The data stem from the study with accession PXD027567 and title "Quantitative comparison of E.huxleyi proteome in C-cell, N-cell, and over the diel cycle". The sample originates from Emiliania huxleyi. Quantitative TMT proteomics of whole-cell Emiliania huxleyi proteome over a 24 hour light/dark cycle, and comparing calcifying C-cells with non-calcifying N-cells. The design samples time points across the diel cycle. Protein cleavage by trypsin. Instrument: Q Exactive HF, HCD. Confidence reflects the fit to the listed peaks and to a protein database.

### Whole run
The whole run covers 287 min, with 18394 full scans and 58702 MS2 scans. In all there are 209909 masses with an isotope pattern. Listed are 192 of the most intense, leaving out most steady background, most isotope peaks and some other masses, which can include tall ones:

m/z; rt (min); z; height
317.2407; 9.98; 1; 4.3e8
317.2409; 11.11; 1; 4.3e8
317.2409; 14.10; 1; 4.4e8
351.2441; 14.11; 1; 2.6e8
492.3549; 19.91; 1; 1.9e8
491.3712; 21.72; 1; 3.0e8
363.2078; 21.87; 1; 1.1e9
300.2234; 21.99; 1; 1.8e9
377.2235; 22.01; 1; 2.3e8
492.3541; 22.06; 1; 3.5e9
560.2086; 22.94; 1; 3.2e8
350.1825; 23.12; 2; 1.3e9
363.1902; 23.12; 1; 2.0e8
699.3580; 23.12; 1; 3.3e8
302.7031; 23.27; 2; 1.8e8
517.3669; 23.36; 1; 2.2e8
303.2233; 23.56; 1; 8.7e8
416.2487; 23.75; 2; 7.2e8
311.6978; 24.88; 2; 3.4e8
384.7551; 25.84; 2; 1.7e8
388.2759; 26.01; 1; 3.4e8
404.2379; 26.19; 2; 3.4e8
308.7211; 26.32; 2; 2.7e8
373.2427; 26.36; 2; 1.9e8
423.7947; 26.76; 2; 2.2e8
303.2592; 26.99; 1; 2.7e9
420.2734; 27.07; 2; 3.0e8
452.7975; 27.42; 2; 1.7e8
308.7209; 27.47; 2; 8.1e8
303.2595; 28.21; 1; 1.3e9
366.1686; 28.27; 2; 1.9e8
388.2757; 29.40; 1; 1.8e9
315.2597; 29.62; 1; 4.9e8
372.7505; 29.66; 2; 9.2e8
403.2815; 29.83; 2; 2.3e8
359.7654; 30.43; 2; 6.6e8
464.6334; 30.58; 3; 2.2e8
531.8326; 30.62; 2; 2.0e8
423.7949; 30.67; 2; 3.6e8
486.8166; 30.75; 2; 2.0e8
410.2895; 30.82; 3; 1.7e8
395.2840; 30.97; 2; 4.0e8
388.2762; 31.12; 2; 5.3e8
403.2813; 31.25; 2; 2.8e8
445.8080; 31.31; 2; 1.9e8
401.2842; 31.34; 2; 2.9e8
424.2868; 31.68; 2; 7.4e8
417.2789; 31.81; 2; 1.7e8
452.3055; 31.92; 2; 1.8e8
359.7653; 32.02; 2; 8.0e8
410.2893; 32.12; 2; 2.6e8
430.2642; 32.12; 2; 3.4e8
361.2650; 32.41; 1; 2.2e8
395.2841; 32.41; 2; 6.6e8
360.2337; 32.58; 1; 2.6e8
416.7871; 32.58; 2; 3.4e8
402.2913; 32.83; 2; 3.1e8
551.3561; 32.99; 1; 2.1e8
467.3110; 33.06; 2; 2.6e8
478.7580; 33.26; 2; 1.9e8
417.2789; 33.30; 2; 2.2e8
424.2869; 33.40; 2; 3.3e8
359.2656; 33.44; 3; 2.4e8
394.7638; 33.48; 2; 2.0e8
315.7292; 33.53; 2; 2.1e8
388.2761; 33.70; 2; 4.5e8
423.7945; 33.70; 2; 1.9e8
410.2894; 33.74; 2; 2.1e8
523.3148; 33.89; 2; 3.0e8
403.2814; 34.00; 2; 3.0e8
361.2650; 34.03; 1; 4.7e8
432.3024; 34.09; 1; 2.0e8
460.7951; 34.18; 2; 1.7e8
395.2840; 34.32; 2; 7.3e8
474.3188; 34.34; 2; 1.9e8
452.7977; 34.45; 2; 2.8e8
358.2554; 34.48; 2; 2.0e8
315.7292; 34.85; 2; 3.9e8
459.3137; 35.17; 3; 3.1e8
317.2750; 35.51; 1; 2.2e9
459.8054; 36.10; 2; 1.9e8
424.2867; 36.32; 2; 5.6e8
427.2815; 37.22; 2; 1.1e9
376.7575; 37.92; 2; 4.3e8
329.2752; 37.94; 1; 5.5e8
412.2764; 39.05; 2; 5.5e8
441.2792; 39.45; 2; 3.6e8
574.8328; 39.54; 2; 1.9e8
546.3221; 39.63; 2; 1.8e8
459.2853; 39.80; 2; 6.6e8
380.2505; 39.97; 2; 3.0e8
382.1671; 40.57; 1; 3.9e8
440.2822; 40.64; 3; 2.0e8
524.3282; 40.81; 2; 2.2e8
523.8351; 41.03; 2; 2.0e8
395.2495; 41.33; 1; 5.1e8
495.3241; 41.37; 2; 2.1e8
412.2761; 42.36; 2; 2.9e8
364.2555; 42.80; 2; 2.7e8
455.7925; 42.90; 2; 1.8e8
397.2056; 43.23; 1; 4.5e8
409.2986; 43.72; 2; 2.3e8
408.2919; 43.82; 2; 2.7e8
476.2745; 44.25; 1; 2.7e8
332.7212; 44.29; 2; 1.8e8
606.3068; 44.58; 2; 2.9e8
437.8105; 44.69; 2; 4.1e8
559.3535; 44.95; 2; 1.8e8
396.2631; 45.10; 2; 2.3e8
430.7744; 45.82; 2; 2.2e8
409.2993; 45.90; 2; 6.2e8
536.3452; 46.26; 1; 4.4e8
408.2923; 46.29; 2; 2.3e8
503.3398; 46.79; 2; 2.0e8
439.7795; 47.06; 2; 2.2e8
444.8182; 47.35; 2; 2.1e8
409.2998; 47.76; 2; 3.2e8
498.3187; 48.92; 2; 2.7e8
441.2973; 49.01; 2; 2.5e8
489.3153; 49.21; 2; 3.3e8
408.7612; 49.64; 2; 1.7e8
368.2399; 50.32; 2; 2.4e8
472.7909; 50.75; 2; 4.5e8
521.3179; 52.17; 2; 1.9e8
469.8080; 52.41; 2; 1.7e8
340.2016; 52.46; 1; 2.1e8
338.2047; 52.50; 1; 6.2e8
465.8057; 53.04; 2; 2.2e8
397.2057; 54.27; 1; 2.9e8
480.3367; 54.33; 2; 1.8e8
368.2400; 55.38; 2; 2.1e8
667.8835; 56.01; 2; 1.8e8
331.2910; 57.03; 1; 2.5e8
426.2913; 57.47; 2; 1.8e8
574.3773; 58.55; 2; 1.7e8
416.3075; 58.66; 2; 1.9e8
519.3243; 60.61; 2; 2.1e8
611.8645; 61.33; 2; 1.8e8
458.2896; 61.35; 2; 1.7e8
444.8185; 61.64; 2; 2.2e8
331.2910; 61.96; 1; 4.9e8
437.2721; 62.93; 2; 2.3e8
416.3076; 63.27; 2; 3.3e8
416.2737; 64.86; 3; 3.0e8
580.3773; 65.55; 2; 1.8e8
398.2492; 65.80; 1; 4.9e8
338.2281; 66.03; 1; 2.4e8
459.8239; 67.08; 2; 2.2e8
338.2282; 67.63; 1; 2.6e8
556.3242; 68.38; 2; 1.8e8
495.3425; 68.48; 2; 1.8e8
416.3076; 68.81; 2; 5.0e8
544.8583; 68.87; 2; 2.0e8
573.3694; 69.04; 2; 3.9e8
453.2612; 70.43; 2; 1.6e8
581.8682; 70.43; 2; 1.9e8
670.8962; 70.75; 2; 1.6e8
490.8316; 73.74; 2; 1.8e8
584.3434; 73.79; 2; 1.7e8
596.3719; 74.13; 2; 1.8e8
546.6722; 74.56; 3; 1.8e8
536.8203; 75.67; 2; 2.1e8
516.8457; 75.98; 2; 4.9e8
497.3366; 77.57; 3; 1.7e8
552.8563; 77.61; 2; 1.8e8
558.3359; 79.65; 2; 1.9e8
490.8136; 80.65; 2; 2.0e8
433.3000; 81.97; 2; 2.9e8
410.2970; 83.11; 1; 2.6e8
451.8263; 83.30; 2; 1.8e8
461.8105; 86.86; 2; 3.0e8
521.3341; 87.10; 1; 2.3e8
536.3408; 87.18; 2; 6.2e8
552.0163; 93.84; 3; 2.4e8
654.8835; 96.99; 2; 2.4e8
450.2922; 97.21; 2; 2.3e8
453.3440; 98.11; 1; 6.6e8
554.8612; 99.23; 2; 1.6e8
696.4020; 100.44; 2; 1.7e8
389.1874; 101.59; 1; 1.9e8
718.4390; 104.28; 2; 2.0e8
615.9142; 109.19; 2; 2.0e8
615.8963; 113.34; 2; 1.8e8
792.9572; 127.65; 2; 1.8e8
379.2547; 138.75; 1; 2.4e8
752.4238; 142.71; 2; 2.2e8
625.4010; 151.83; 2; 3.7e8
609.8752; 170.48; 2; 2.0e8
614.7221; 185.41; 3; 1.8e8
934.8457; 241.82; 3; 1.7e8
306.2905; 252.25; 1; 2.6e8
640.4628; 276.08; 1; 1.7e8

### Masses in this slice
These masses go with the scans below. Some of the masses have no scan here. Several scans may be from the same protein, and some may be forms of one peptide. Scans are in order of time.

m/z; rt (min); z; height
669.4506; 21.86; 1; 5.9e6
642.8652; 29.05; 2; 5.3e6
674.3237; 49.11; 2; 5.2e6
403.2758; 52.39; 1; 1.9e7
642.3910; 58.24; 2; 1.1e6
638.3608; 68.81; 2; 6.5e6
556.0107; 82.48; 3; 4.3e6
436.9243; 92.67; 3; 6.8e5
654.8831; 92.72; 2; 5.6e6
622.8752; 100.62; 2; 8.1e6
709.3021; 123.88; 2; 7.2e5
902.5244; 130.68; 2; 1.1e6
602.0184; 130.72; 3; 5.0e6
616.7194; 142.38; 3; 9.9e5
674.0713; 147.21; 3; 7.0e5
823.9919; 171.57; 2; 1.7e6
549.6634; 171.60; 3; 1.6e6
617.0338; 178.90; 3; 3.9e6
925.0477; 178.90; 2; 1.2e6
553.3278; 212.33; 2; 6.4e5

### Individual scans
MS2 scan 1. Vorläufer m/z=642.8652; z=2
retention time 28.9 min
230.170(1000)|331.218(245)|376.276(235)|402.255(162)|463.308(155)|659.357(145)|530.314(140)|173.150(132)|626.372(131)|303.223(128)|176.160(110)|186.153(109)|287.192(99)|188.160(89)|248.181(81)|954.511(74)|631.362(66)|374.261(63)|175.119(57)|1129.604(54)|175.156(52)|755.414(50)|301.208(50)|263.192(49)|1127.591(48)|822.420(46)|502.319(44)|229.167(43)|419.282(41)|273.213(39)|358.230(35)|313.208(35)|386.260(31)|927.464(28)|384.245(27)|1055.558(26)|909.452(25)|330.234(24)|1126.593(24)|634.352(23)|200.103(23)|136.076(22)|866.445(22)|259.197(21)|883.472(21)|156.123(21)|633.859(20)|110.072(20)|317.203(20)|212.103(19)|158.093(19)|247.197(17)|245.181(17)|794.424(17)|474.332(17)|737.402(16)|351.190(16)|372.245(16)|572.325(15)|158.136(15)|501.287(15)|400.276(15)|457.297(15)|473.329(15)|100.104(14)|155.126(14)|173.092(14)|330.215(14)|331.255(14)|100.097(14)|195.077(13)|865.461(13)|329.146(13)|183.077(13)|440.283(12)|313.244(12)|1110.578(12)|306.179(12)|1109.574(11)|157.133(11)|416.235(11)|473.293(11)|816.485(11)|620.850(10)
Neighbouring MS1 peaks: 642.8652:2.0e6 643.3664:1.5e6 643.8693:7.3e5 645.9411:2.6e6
Fragment matches: 376.276 (y1+), 463.308 (y2+), 626.372 (y3+), 755.414 (y4+), 883.472 (y5+), 954.511 (y6+), 331.218 (b1+), 402.255 (b2+), 530.314 (b3+), 659.357 (b4+), 822.420 (b5+), 909.452 (b6+), 737.402 (y4-H2O+), 865.461 (y5-H2O+), 866.445 (y5-NH3+), 384.245 (b2-H2O+), 303.223 (a1+), 374.261 (a2+), 502.319 (a3+), 631.362 (a4+), 794.424 (a5+), 633.859 (parent-H2O++), 634.352 (parent-NH3++), 329.146 (int AQE), 136.076 (immonium Y), 230.170 (tag ion)
Peptide: (tmt)-TAQEYSK(tmt), probability 0.99
Protein: peptidylprolyl isomerase (FKB-4, R1B618)

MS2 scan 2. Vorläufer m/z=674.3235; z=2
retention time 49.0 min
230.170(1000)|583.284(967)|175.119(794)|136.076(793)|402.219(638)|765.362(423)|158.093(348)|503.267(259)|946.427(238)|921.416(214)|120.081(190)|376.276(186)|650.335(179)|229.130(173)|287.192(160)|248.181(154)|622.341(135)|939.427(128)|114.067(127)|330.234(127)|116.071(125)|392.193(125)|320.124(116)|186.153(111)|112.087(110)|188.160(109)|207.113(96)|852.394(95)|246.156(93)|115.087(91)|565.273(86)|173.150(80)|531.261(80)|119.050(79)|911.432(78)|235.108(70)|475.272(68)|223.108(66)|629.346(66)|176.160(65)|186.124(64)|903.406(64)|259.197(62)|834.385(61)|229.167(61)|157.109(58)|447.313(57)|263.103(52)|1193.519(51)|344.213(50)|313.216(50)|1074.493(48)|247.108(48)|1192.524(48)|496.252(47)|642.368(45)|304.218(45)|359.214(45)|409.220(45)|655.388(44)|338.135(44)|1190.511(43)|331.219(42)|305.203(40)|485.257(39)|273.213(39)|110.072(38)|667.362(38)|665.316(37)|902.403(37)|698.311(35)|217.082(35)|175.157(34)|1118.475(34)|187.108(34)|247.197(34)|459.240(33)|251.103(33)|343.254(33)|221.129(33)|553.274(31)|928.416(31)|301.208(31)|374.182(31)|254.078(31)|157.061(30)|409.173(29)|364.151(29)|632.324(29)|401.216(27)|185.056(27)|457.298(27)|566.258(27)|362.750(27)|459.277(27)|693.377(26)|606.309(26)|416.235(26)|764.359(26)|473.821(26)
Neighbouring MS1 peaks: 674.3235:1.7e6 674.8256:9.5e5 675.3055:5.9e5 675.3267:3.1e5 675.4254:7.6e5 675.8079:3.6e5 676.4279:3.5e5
Fragment matches: 175.119 (y1+), 246.156 (y2+), 409.220 (y3+), 496.252 (y4+), 583.284 (y5+), 698.311 (y6+), 946.427 (y8+), 287.192 (b1+), 402.219 (b2+), 503.267 (b3+), 650.335 (b4+), 765.362 (b5+), 852.394 (b6+), 939.427 (b7+), 157.109 (y1-H2O+), 158.093 (y1-NH3+), 229.130 (y2-NH3+), 392.193 (y3-NH3+), 565.273 (y5-H2O+), 566.258 (y5-NH3+), 928.416 (y8-H2O+), 485.257 (b3-H2O+), 632.324 (b4-H2O+), 834.385 (b6-H2O+), 921.416 (b7-H2O+), 259.197 (a1+), 475.272 (a3+), 622.341 (a4+), 911.432 (a7+), 665.316 (parent-H2O++), 207.113 (int YA-CO), 217.082 (int DT), 223.108 (int SY-CO), 235.108 (int YA), 251.103 (int SY), 263.103 (int FD), 320.124 (int SSY-H2O), 338.135 (int SSY), 364.151 (int DTF), 409.173 (int SSYA), 112.087 (immonium R-NH3), 120.081 (immonium F), 136.076 (immonium Y), 230.170 (tag ion)
Peptide: (tmt)-GDTFDSSYAR, probability 0.99
Protein: peptidylprolyl isomerase (FKB-4, R1B618)

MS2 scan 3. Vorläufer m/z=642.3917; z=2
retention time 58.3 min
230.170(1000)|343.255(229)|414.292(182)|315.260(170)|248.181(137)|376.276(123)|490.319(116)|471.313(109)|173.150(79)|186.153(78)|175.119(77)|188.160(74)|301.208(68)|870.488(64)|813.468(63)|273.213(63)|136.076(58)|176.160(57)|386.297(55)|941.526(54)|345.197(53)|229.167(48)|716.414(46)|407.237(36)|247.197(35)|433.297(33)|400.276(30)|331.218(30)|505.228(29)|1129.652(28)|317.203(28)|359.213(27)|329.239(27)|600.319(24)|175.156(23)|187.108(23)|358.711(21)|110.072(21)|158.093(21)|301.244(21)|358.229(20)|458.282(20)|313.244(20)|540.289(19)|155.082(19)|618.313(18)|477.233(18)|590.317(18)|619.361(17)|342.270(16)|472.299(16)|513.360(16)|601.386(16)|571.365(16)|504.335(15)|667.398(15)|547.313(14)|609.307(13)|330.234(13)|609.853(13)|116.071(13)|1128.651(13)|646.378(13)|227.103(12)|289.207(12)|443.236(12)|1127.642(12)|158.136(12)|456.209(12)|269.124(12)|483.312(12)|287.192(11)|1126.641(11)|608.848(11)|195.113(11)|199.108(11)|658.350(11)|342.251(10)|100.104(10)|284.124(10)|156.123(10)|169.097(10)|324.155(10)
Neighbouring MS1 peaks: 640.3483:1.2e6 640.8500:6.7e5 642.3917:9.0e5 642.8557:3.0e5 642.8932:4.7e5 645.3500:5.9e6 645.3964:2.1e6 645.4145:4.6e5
Fragment matches: 376.276 (y1+), 433.297 (y2+), 490.319 (y3+), 619.361 (y4+), 716.414 (y5+), 358.711 (y5++), 813.468 (y6+), 407.237 (y6++), 870.488 (y7+), 941.526 (y8+), 343.255 (b1+), 414.292 (b2+), 471.313 (b3+), 315.260 (a1+), 386.297 (a2+), 284.124 (int PEG), 324.155 (int PPE), 230.170 (tag ion)
Peptide: (tmt)-LAGPPEGGK(tmt), probability 0.99
Protein: FAD-binding PCMH-type domain-containing protein (EHUX00137_LOCUS29015, A0A7S3SZN5)

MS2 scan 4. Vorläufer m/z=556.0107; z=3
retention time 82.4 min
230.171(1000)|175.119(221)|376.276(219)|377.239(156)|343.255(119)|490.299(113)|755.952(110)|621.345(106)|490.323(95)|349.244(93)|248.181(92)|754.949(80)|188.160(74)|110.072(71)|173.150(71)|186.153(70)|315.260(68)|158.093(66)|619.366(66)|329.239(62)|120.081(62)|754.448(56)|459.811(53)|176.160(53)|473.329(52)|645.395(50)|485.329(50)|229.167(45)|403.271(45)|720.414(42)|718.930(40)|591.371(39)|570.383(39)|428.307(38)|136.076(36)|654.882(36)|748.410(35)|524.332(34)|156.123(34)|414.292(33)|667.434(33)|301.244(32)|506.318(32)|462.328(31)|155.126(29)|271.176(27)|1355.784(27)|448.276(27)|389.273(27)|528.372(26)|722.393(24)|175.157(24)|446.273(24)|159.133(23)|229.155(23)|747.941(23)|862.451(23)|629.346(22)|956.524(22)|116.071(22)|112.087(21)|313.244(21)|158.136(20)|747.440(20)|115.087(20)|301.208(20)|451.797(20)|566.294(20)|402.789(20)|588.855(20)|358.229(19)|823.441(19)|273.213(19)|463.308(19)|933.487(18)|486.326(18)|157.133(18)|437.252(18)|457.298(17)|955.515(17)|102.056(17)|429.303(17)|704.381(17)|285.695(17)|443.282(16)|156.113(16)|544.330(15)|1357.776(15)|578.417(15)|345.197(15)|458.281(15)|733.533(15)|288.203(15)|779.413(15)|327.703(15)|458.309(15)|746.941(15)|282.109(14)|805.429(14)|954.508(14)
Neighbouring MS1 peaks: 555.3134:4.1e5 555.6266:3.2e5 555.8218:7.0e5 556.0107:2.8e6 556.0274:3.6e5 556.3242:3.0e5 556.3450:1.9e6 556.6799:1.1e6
Fragment matches: 376.276 (y1+), 733.533 (y2+), 402.789 (y3++), 459.811 (y4++), 524.332 (y5++), 588.855 (y6++), 645.395 (y7++), 377.239 (b1+), 490.323 (b2+), 619.366 (b3+), 748.410 (b4+), 862.451 (b5+), 933.487 (b6+), 349.244 (a1+), 462.328 (a2+), 591.371 (a3+), 720.414 (a4+), 102.056 (immonium E), 120.081 (immonium F), 230.171 (tag ion)
Peptide: (tmt)-FLEENAK(tmt)K(tmt), probability 0.99
Protein: peptidylprolyl isomerase (FKB-4, R1B618)

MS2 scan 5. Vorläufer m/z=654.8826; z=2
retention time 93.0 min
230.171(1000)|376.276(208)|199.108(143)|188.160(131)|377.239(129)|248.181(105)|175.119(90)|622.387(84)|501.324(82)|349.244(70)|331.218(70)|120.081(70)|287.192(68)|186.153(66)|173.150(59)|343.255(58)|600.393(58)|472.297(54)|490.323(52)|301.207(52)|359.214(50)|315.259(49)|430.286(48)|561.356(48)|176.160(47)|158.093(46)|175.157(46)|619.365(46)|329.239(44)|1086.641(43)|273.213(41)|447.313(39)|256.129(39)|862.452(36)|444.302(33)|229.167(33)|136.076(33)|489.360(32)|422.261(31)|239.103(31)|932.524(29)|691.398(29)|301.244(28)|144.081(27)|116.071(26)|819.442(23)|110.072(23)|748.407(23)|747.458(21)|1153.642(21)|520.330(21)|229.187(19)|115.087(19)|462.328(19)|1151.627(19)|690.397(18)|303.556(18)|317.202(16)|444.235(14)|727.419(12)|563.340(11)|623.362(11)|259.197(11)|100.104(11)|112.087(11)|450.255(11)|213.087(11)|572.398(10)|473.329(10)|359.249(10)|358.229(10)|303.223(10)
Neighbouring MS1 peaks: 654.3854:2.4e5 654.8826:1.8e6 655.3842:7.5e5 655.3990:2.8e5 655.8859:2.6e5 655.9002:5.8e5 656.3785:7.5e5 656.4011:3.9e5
Against scan 4, the neutral mass is about 357.26 Da lighter. The peaks in common include that scan's b1+, b2+, b3+, b4+, b5+ and y1+.
Fragment matches: 376.276 (y1+), 447.313 (y2+), 561.356 (y3+), 690.397 (y4+), 819.442 (y5+), 932.524 (y6+), 377.239 (b1+), 490.323 (b2+), 619.365 (b3+), 748.407 (b4+), 862.452 (b5+), 359.249 (y1-NH3+), 430.286 (y2-NH3+), 349.244 (a1+), 462.328 (a2+), 120.081 (immonium F), 230.171 (tag ion)
Peptide: (tmt)-FLEENAK(tmt), probability 0.99
Protein: peptidylprolyl isomerase (FKB-4, R1B618)

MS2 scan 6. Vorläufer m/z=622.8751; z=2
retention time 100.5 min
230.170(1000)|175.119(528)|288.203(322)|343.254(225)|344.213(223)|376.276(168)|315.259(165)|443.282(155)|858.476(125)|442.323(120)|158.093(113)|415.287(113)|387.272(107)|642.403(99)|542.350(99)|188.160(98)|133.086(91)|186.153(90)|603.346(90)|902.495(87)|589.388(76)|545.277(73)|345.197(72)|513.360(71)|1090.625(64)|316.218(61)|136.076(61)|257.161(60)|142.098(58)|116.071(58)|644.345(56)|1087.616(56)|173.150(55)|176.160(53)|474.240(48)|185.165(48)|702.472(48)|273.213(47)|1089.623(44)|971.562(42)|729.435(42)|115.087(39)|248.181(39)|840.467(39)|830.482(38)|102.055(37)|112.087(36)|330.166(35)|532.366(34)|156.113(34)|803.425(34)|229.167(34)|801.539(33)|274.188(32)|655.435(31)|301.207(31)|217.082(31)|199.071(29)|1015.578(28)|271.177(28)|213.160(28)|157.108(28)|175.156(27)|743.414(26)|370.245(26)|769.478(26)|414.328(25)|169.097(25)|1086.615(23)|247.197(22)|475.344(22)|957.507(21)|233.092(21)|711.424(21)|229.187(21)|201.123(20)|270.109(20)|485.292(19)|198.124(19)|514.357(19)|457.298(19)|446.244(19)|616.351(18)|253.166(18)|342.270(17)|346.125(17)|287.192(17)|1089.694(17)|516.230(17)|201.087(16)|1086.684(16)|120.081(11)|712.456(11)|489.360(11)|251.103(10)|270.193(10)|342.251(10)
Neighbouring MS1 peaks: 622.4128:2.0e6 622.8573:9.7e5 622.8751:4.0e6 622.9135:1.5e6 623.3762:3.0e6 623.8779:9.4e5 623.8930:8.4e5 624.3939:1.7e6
Fragment matches: 175.119 (y1+), 274.188 (y2+), 387.272 (y3+), 603.346 (y5+), 803.425 (y7+), 902.495 (y8+), 343.254 (b1+), 442.323 (b2+), 513.360 (b3+), 642.403 (b4+), 729.435 (b5+), 858.476 (b6+), 971.562 (b7+), 157.108 (y1-H2O+), 158.093 (y1-NH3+), 257.161 (y2-NH3+), 370.245 (y3-NH3+), 711.424 (b5-H2O+), 840.467 (b6-H2O+), 315.259 (a1+), 414.328 (a2+), 830.482 (a6+), 330.166 (int SEI), 346.125 (int ESE), 102.055 (immonium E), 112.087 (immonium R-NH3), 230.170 (tag ion)
Peptide: (tmt)-IVAESEIVR, probability 0.99
Protein: Putative mago nashi (MGO, R1FSU7)
Likely co-fragmented peptide: (tmt)-NVVLGGVK(tmt) [z=2] - 376.276 (y1+), 443.282 (b2+), 475.344 (y2+), 532.366 (y3+), 542.350 (b3+), 589.388 (y4+), 655.435 (b4+), 702.472 (y5+), 712.456 (b5+), 769.478 (b6+), 801.539 (y6+)

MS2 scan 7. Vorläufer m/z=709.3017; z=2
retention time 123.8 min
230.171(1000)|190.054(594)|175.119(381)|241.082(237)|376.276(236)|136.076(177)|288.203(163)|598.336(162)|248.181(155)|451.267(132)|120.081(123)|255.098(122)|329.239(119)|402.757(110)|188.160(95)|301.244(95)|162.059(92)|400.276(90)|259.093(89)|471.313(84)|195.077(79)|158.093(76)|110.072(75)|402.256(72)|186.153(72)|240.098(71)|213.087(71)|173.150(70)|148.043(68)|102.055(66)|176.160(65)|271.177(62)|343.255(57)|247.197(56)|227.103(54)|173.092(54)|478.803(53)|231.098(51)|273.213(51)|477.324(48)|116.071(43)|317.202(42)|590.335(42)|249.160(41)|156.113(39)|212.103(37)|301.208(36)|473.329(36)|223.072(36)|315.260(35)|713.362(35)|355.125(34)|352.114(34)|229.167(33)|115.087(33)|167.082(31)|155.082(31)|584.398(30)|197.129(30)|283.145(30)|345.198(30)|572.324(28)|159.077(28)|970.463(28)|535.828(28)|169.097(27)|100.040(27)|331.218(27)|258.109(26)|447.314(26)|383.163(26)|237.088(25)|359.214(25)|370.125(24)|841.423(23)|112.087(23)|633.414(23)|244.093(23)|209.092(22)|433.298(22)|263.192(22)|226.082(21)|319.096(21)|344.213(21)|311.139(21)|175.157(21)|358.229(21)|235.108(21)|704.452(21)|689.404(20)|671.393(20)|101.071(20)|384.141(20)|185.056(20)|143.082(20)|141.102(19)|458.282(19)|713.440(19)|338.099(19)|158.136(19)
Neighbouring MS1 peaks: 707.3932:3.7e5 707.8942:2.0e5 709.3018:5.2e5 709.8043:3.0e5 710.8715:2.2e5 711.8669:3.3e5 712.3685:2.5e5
Fragment matches: 175.119 (y1+), 288.203 (y2+), 451.267 (y3+), 598.336 (y4+), 713.362 (y5+), 841.423 (y6+), 970.463 (y7+), 190.054 (b1+), 319.096 (b2+), 158.093 (y1-NH3+), 271.177 (y2-NH3+), 255.098 (b2-CH4SO+), 384.141 (b3-CH4SO+), 162.059 (a1+), 101.071 (immonium Q), 102.055 (immonium E), 112.087 (immonium R-NH3), 120.081 (immonium F), 136.076 (immonium Y)
Peptide: (ac)-M(ox)EEEQDFYLR, probability 0.99
Protein: Putative mago nashi (MGO, R1FSU7)

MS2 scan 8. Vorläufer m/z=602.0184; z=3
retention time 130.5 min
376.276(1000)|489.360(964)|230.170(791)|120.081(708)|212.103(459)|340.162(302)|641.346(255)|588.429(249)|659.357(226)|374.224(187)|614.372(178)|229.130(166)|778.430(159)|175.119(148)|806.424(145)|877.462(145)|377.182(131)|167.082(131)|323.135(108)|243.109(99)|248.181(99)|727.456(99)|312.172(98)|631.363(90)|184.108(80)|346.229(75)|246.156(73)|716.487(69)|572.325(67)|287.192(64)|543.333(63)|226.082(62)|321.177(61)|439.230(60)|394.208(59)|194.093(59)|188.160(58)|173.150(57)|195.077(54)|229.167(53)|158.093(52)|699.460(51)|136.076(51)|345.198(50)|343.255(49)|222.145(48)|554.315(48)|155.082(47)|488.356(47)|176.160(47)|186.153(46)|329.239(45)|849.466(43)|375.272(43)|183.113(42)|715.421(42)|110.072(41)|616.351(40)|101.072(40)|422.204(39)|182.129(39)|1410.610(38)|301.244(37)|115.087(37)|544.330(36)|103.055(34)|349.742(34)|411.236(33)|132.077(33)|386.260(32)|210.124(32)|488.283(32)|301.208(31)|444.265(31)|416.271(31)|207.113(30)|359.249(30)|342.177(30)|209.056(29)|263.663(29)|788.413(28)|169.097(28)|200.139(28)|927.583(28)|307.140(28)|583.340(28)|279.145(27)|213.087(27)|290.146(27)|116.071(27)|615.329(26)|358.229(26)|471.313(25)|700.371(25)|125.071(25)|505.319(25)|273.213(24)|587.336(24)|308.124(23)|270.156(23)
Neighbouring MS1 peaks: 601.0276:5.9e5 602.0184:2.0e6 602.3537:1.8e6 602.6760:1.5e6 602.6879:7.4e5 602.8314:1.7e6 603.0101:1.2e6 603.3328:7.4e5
Fragment matches: 376.276 (y1+), 489.360 (y2+), 588.429 (y3+), 716.487 (y4+), 927.583 (y6+), 287.192 (b1+), 374.224 (b2+), 572.325 (b4+), 659.357 (b5+), 806.424 (b6+), 877.462 (b7+), 359.249 (y1-NH3+), 699.460 (y4-NH3+), 554.315 (b4-H2O+), 641.346 (b5-H2O+), 788.413 (b6-H2O+), 346.229 (a2+), 544.330 (a4+), 631.363 (a5+), 778.430 (a6+), 849.466 (a7+), 169.097 (int AP), 184.108 (int PN-CO), 212.103 (int PN), 243.109 (int NQ), 340.162 (int PNQ), 342.177 (int NQV), 439.230 (int PNQV), 101.072 (immonium Q), 120.081 (immonium F), 230.170 (tag ion)
Peptide: (tmt)-GSPTSFAPNQVIK(tmt), probability 0.99
Protein: peptidylprolyl isomerase (FKB-4, R1B618)

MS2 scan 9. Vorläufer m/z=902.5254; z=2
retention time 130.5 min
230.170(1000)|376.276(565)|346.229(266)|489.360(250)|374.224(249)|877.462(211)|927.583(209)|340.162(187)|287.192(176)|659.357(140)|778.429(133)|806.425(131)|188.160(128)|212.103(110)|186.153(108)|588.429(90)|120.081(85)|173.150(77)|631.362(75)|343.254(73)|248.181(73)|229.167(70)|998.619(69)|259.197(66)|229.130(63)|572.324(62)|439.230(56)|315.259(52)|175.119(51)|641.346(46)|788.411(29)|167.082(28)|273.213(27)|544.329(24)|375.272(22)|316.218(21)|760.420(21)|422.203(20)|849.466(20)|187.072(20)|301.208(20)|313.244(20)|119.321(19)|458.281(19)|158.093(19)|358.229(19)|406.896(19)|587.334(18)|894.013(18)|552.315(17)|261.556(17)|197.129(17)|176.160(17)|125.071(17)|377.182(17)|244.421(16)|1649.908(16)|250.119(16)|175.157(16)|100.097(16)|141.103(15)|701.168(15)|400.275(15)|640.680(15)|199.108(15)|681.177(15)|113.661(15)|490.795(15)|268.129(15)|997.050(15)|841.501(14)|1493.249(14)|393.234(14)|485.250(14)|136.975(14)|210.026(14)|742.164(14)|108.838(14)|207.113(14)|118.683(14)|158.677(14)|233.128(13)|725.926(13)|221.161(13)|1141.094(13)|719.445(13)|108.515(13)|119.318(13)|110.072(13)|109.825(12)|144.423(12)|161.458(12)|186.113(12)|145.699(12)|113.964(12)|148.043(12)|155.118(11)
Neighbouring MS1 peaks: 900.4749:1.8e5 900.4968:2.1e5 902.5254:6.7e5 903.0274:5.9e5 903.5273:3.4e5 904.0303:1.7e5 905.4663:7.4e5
The same neutral mass as scan 8, at another charge and at about the same time. Recurring here: scan 8's b4+, b5+, b6+, b7+, y1+, y2+, y3+ and y6+.
Fragment matches: 376.276 (y1+), 489.360 (y2+), 588.429 (y3+), 927.583 (y6+), 998.619 (y7+), 287.192 (b1+), 374.224 (b2+), 572.324 (b4+), 659.357 (b5+), 806.425 (b6+), 877.462 (b7+), 641.346 (b5-H2O+), 788.411 (b6-H2O+), 259.197 (a1+), 346.229 (a2+), 544.329 (a4+), 631.362 (a5+), 778.429 (a6+), 849.466 (a7+), 894.013 (parent-NH3++), 199.108 (int PT), 212.103 (int PN), 340.162 (int PNQ), 439.230 (int PNQV), 552.315 (int PNQVI), 120.081 (immonium F), 230.170 (tag ion)
Peptide: (tmt)-GSPTSFAPNQVIK(tmt), probability 0.99
Protein: peptidylprolyl isomerase (FKB-4, R1B618)

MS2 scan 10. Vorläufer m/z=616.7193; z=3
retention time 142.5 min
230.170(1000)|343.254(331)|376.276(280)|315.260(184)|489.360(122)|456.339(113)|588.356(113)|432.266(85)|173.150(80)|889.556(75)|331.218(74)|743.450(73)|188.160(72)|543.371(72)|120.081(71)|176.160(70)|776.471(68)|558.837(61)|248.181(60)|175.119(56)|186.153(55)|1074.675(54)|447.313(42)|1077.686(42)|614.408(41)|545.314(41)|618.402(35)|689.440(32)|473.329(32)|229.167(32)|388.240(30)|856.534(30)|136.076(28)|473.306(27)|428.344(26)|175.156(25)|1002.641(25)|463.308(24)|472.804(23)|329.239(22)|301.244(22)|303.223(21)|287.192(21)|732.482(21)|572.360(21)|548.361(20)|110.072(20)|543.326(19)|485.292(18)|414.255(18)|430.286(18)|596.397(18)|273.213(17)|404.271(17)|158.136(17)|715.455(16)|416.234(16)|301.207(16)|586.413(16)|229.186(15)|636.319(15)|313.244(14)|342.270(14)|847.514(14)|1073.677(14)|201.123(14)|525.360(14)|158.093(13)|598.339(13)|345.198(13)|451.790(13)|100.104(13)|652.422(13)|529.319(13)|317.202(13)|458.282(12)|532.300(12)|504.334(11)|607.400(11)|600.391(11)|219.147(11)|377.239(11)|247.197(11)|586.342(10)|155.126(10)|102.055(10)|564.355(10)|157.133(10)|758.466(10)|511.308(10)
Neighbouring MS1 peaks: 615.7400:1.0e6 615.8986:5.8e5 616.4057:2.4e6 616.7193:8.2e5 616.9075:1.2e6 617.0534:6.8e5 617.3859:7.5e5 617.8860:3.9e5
Fragment matches: 376.276 (y1+), 447.313 (y2+), 548.361 (y3+), 732.482 (y5+), 847.514 (y6+), 652.422 (y8++), 343.254 (b1+), 430.286 (b2+), 545.314 (b3+), 451.790 (b4++), 558.837 (b6++), 715.455 (y5-NH3+), 315.260 (a1+), 572.360 (int DK(tmt)V), 230.170 (tag ion)
Peptide: (tmt)-LSDK(tmt)VDALTAK(tmt), probability 0.99
Protein: Uncharacterized protein (EMIHUDRAFT_102380, R1C8B4)

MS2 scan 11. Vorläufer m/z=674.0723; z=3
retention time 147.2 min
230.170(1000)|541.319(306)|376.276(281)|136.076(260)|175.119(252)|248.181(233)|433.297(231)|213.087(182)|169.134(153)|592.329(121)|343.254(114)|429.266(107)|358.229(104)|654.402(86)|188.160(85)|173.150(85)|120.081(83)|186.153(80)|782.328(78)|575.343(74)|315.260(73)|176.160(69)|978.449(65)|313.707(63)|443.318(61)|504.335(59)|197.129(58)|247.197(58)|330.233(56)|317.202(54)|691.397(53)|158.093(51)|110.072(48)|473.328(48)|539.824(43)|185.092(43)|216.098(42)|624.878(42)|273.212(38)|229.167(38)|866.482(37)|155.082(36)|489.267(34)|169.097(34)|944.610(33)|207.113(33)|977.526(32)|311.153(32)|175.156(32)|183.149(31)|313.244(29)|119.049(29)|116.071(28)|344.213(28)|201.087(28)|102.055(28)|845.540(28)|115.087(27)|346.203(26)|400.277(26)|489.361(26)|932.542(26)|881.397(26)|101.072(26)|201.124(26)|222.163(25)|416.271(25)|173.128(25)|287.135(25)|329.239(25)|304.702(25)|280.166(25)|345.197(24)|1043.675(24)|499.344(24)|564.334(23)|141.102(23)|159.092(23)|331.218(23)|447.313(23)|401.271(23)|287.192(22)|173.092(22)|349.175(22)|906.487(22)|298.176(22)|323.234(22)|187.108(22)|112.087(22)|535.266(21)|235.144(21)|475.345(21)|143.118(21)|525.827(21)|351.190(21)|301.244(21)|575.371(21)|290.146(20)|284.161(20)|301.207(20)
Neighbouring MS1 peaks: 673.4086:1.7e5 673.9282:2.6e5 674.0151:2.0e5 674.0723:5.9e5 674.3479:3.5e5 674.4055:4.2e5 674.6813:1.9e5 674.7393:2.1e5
Fragment matches: 175.119 (y1+), 323.234 (y3++), 845.540 (y5+), 944.610 (y6+), 1043.675 (y7+), 358.229 (b1+), 429.266 (b2+), 592.329 (b3+), 691.397 (b4+), 906.487 (b6+), 977.526 (b7+), 158.093 (y1-NH3+), 330.233 (a1+), 401.271 (a2+), 564.334 (a3+), 101.072 (immonium Q), 102.055 (immonium E), 112.087 (immonium R-NH3), 136.076 (immonium Y), 230.170 (tag ion)
Peptide: (tmt)-QAYVSQAVVAELK(tmt)R, probability 0.99
Protein: Putative mago nashi (MGO, R1FSU7)

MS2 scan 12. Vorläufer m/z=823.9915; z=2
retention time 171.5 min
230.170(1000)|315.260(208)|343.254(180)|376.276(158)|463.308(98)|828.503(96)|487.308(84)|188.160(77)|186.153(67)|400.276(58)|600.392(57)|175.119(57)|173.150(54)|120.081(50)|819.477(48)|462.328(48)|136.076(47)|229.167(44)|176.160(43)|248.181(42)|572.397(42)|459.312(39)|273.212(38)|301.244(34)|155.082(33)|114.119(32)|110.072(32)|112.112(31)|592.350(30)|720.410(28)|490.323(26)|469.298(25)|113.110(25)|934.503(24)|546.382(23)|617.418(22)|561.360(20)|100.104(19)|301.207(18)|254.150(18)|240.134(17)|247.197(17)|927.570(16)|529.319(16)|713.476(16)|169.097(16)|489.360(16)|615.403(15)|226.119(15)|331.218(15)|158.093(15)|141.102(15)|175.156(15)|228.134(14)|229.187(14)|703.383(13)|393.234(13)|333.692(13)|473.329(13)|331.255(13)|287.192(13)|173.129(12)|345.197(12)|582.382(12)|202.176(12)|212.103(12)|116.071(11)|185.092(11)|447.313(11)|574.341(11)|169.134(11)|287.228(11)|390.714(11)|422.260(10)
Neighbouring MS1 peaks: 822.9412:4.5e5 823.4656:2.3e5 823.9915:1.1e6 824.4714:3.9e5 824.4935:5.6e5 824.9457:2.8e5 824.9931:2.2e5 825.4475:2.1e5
Fragment matches: 376.276 (y1+), 463.308 (y2+), 592.350 (y3+), 720.410 (y4+), 819.477 (y5+), 934.503 (y6+), 343.254 (b1+), 400.276 (b2+), 487.308 (b3+), 600.392 (b4+), 713.476 (b5+), 828.503 (b6+), 927.570 (b7+), 574.341 (y3-H2O+), 703.383 (y4-NH3+), 469.298 (b3-H2O+), 582.382 (b4-H2O+), 315.260 (a1+), 459.312 (a3+), 572.397 (a4+), 230.170 (tag ion)
Peptide: (tmt)-IGSLLDVQESK(tmt), probability 0.99
Protein: Putative mago nashi (MGO, R1FSU7)

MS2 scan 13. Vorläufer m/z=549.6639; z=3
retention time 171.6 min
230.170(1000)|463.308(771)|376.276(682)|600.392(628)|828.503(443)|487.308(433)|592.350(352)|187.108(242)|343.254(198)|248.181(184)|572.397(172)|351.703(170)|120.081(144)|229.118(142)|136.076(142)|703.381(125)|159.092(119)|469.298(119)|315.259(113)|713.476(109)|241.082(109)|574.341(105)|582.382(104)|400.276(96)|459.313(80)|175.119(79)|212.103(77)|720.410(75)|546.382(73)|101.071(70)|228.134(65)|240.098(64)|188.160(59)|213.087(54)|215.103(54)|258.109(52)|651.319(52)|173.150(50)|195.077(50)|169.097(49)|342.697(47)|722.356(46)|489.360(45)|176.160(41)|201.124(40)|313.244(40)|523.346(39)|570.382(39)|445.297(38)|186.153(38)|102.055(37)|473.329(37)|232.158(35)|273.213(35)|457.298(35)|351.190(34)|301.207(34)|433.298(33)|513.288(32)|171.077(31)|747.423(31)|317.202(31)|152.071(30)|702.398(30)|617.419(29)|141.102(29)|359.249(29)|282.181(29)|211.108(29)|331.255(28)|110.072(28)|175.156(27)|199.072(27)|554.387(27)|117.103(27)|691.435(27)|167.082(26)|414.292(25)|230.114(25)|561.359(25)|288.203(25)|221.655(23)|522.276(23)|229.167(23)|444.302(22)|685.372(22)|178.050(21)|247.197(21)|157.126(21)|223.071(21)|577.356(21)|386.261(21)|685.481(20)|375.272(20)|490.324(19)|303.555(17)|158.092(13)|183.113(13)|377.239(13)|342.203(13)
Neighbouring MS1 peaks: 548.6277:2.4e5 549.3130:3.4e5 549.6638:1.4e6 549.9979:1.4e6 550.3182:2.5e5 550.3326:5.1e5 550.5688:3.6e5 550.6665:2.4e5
Same neutral mass as scan 12, at another charge and at about the same time. Shared peaks include scan 12's b3+, b4+, b5+, b6+, y1+, y2+, y3+ and y4+.
Fragment matches: 376.276 (y1+), 463.308 (y2+), 232.158 (y2++), 592.350 (y3+), 720.410 (y4+), 343.254 (b1+), 400.276 (b2+), 487.308 (b3+), 600.392 (b4+), 713.476 (b5+), 828.503 (b6+), 359.249 (y1-NH3+), 445.297 (y2-H2O+), 574.341 (y3-H2O+), 702.398 (y4-H2O+), 703.381 (y4-NH3+), 351.703 (y4-H2O++), 469.298 (b3-H2O+), 582.382 (b4-H2O+), 315.259 (a1+), 459.313 (a3+), 572.397 (a4+), 685.481 (a5+), 183.113 (int SL-H2O), 187.108 (int DV-CO), 201.124 (int SL), 215.103 (int DV), 228.134 (int VQ), 229.118 (int LD), 230.114 (int QE-CO), 240.098 (int QE-H2O), 258.109 (int QE), 342.203 (int LLD), 101.071 (immonium Q), 102.055 (immonium E), 230.170 (tag ion)
Peptide: (tmt)-IGSLLDVQESK(tmt), probability 0.99
Protein: Putative mago nashi (MGO, R1FSU7)

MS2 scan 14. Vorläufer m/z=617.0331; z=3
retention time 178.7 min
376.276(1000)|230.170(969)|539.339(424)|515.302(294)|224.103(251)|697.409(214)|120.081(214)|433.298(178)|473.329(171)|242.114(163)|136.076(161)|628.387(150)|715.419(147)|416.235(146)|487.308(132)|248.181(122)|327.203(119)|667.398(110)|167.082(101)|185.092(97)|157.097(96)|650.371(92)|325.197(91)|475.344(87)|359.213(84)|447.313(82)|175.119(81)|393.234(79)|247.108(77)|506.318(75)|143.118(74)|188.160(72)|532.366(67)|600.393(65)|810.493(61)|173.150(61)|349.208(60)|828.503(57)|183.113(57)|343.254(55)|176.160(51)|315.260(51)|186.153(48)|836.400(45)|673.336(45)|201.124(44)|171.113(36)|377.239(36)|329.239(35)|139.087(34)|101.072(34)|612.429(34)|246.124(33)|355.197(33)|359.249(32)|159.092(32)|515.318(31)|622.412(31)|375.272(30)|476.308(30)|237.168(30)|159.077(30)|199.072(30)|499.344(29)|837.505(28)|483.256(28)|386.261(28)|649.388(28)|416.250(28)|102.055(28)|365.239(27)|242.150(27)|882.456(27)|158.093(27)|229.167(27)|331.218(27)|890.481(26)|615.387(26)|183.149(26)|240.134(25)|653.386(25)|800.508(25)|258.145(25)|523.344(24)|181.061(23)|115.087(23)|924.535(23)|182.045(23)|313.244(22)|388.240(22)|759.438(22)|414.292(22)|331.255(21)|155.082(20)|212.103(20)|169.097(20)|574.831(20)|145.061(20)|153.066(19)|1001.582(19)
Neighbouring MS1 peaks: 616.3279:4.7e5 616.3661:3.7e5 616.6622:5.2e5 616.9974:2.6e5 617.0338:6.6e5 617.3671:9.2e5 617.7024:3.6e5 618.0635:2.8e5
Fragment matches: 376.276 (y1+), 539.339 (y2+), 667.398 (y3+), 837.505 (y5+), 924.535 (y6+), 359.213 (b1+), 416.235 (b2+), 515.302 (b3+), 628.387 (b4+), 715.419 (b5+), 828.503 (b6+), 359.249 (y1-NH3+), 649.388 (y3-H2O+), 650.371 (y3-NH3+), 697.409 (b5-H2O+), 810.493 (b6-H2O+), 331.218 (a1+), 388.240 (a2+), 487.308 (a3+), 600.393 (a4+), 800.508 (a6+), 224.103 (int PSG-H2O), 240.134 (int SGL-H2O), 242.114 (int PSG), 258.145 (int SGL), 355.197 (int LPSG), 483.256 (int PSGLQ), 101.072 (immonium Q), 102.055 (immonium E), 136.076 (immonium Y), 230.170 (tag ion)
Peptide: (tmt)-EGVISLPSGLQYK(tmt), probability 0.99
Protein: peptidylprolyl isomerase (FKB-4, R1B618)

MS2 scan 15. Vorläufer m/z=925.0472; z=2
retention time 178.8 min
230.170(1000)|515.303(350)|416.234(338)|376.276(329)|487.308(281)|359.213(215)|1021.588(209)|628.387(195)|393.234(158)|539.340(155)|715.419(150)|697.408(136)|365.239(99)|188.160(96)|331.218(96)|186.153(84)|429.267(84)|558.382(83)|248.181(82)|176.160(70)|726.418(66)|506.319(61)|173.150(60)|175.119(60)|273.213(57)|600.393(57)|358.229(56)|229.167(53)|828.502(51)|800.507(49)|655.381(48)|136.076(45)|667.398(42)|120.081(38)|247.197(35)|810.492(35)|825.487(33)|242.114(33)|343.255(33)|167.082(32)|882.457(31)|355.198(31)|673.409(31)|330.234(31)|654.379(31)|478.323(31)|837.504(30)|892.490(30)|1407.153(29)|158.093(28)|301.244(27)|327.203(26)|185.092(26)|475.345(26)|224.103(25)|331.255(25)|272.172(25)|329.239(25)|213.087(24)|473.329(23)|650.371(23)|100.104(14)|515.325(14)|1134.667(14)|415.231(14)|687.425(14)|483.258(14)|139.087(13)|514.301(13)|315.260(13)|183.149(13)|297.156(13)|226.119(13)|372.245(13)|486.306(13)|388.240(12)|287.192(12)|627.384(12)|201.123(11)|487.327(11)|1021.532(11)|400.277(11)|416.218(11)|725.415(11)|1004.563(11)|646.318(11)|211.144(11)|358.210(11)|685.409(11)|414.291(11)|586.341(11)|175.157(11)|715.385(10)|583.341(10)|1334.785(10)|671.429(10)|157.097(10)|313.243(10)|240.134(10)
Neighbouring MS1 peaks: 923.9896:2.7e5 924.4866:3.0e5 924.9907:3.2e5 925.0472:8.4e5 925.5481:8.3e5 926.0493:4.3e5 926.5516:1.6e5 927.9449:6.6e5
Same neutral mass as scan 14, at another charge and at about the same time. Shared peaks include scan 14's b3+, b4+, b5+, b6+, y1+, y2+, y3+ and y5+.
Fragment matches: 376.276 (y1+), 539.340 (y2+), 667.398 (y3+), 837.504 (y5+), 1021.588 (y7+), 1134.667 (y8+), 1334.785 (y10+), 359.213 (b1+), 416.234 (b2+), 515.303 (b3+), 628.387 (b4+), 715.419 (b5+), 828.502 (b6+), 650.371 (y3-NH3+), 1004.563 (y7-NH3+), 697.408 (b5-H2O+), 810.492 (b6-H2O+), 331.218 (a1+), 388.240 (a2+), 487.308 (a3+), 600.393 (a4+), 687.425 (a5+), 800.507 (a6+), 157.097 (int GV), 167.082 (int PS-H2O), 183.149 (int LP-CO), 185.092 (int PS), 201.123 (int IS), 211.144 (int LP), 224.103 (int PSG-H2O), 242.114 (int PSG), 355.198 (int LPSG), 483.258 (int PSGLQ), 646.318 (int PSGLQY), 136.076 (immonium Y), 230.170 (tag ion)
Peptide: (tmt)-EGVISLPSGLQYK(tmt), probability 0.99
Protein: peptidylprolyl isomerase (FKB-4, R1B618)

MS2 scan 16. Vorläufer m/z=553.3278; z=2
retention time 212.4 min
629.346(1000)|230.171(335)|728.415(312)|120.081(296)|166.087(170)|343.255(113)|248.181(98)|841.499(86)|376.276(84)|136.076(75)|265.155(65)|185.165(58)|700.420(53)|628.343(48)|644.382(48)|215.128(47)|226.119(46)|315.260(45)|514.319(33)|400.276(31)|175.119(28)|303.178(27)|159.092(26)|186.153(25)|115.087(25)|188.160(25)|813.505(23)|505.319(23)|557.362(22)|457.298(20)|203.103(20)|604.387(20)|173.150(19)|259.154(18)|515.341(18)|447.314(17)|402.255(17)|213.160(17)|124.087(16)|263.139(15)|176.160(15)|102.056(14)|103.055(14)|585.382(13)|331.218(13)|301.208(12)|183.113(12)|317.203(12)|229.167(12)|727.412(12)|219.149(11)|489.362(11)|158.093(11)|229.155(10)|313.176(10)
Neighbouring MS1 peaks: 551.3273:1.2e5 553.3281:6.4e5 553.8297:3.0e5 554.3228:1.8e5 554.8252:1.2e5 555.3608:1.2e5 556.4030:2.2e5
Fragment matches: 166.087 (y1+), 265.155 (y2+), 343.255 (b1+), 400.276 (b2+), 457.298 (b3+), 514.319 (b4+), 629.346 (b5+), 728.415 (b6+), 841.499 (b7+), 315.260 (a1+), 700.420 (a6+), 813.505 (a7+), 185.165 (int VL-CO), 213.160 (int VL), 120.081 (immonium F), 230.171 (tag ion)
Peptide: (tmt)-IGGGDVLVF, probability 0.99
Protein: peptidylprolyl isomerase (FKB-4, R1B618)

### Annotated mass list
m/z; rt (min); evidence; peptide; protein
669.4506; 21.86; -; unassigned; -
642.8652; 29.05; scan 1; (tmt)-TAQEYSK(tmt); FKB-4
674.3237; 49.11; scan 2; (tmt)-GDTFDSSYAR; FKB-4
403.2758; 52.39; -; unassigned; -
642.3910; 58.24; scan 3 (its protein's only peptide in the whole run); (tmt)-LAGPPEGGK(tmt); FAD-binding PCMH-type domain-containing protein (A0A7S3SZN5) (rests on one peptide)
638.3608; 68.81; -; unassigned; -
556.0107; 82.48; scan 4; (tmt)-FLEENAK(tmt)K(tmt); FKB-4
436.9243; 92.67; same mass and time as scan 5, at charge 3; (tmt)-FLEENAK(tmt); FKB-4
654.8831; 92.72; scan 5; (tmt)-FLEENAK(tmt); FKB-4
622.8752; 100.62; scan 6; (tmt)-IVAESEIVR; MGO
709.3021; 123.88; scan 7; (ac)-M(ox)EEEQDFYLR; MGO
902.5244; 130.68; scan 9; (tmt)-GSPTSFAPNQVIK(tmt); FKB-4
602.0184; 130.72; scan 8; (tmt)-GSPTSFAPNQVIK(tmt); FKB-4
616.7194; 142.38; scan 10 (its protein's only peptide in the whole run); (tmt)-LSDK(tmt)VDALTAK(tmt); Uncharacterized protein (R1C8B4) (rests on one peptide)
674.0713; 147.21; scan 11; (tmt)-QAYVSQAVVAELK(tmt)R; MGO
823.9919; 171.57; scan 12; (tmt)-IGSLLDVQESK(tmt); MGO
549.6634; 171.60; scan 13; (tmt)-IGSLLDVQESK(tmt); MGO
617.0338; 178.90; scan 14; (tmt)-EGVISLPSGLQYK(tmt); FKB-4
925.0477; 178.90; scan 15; (tmt)-EGVISLPSGLQYK(tmt); FKB-4
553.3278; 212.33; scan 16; (tmt)-IGGGDVLVF; FKB-4

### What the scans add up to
- Scans 1, 2, 4, 5, 8, 9, 14, 15 and 16: 7 peptides of peptidylprolyl isomerase (FKB-4, R1B618). These scans cover residues 21-41, 66-72, 76-98 and 132-140 of its 221 residues.
- Scans 6, 7, 11, 12 and 13: 4 peptides of Putative mago nashi (MGO, R1FSU7). These scans cover residues 1-10, 51-73 and 106-116 of its 148 residues.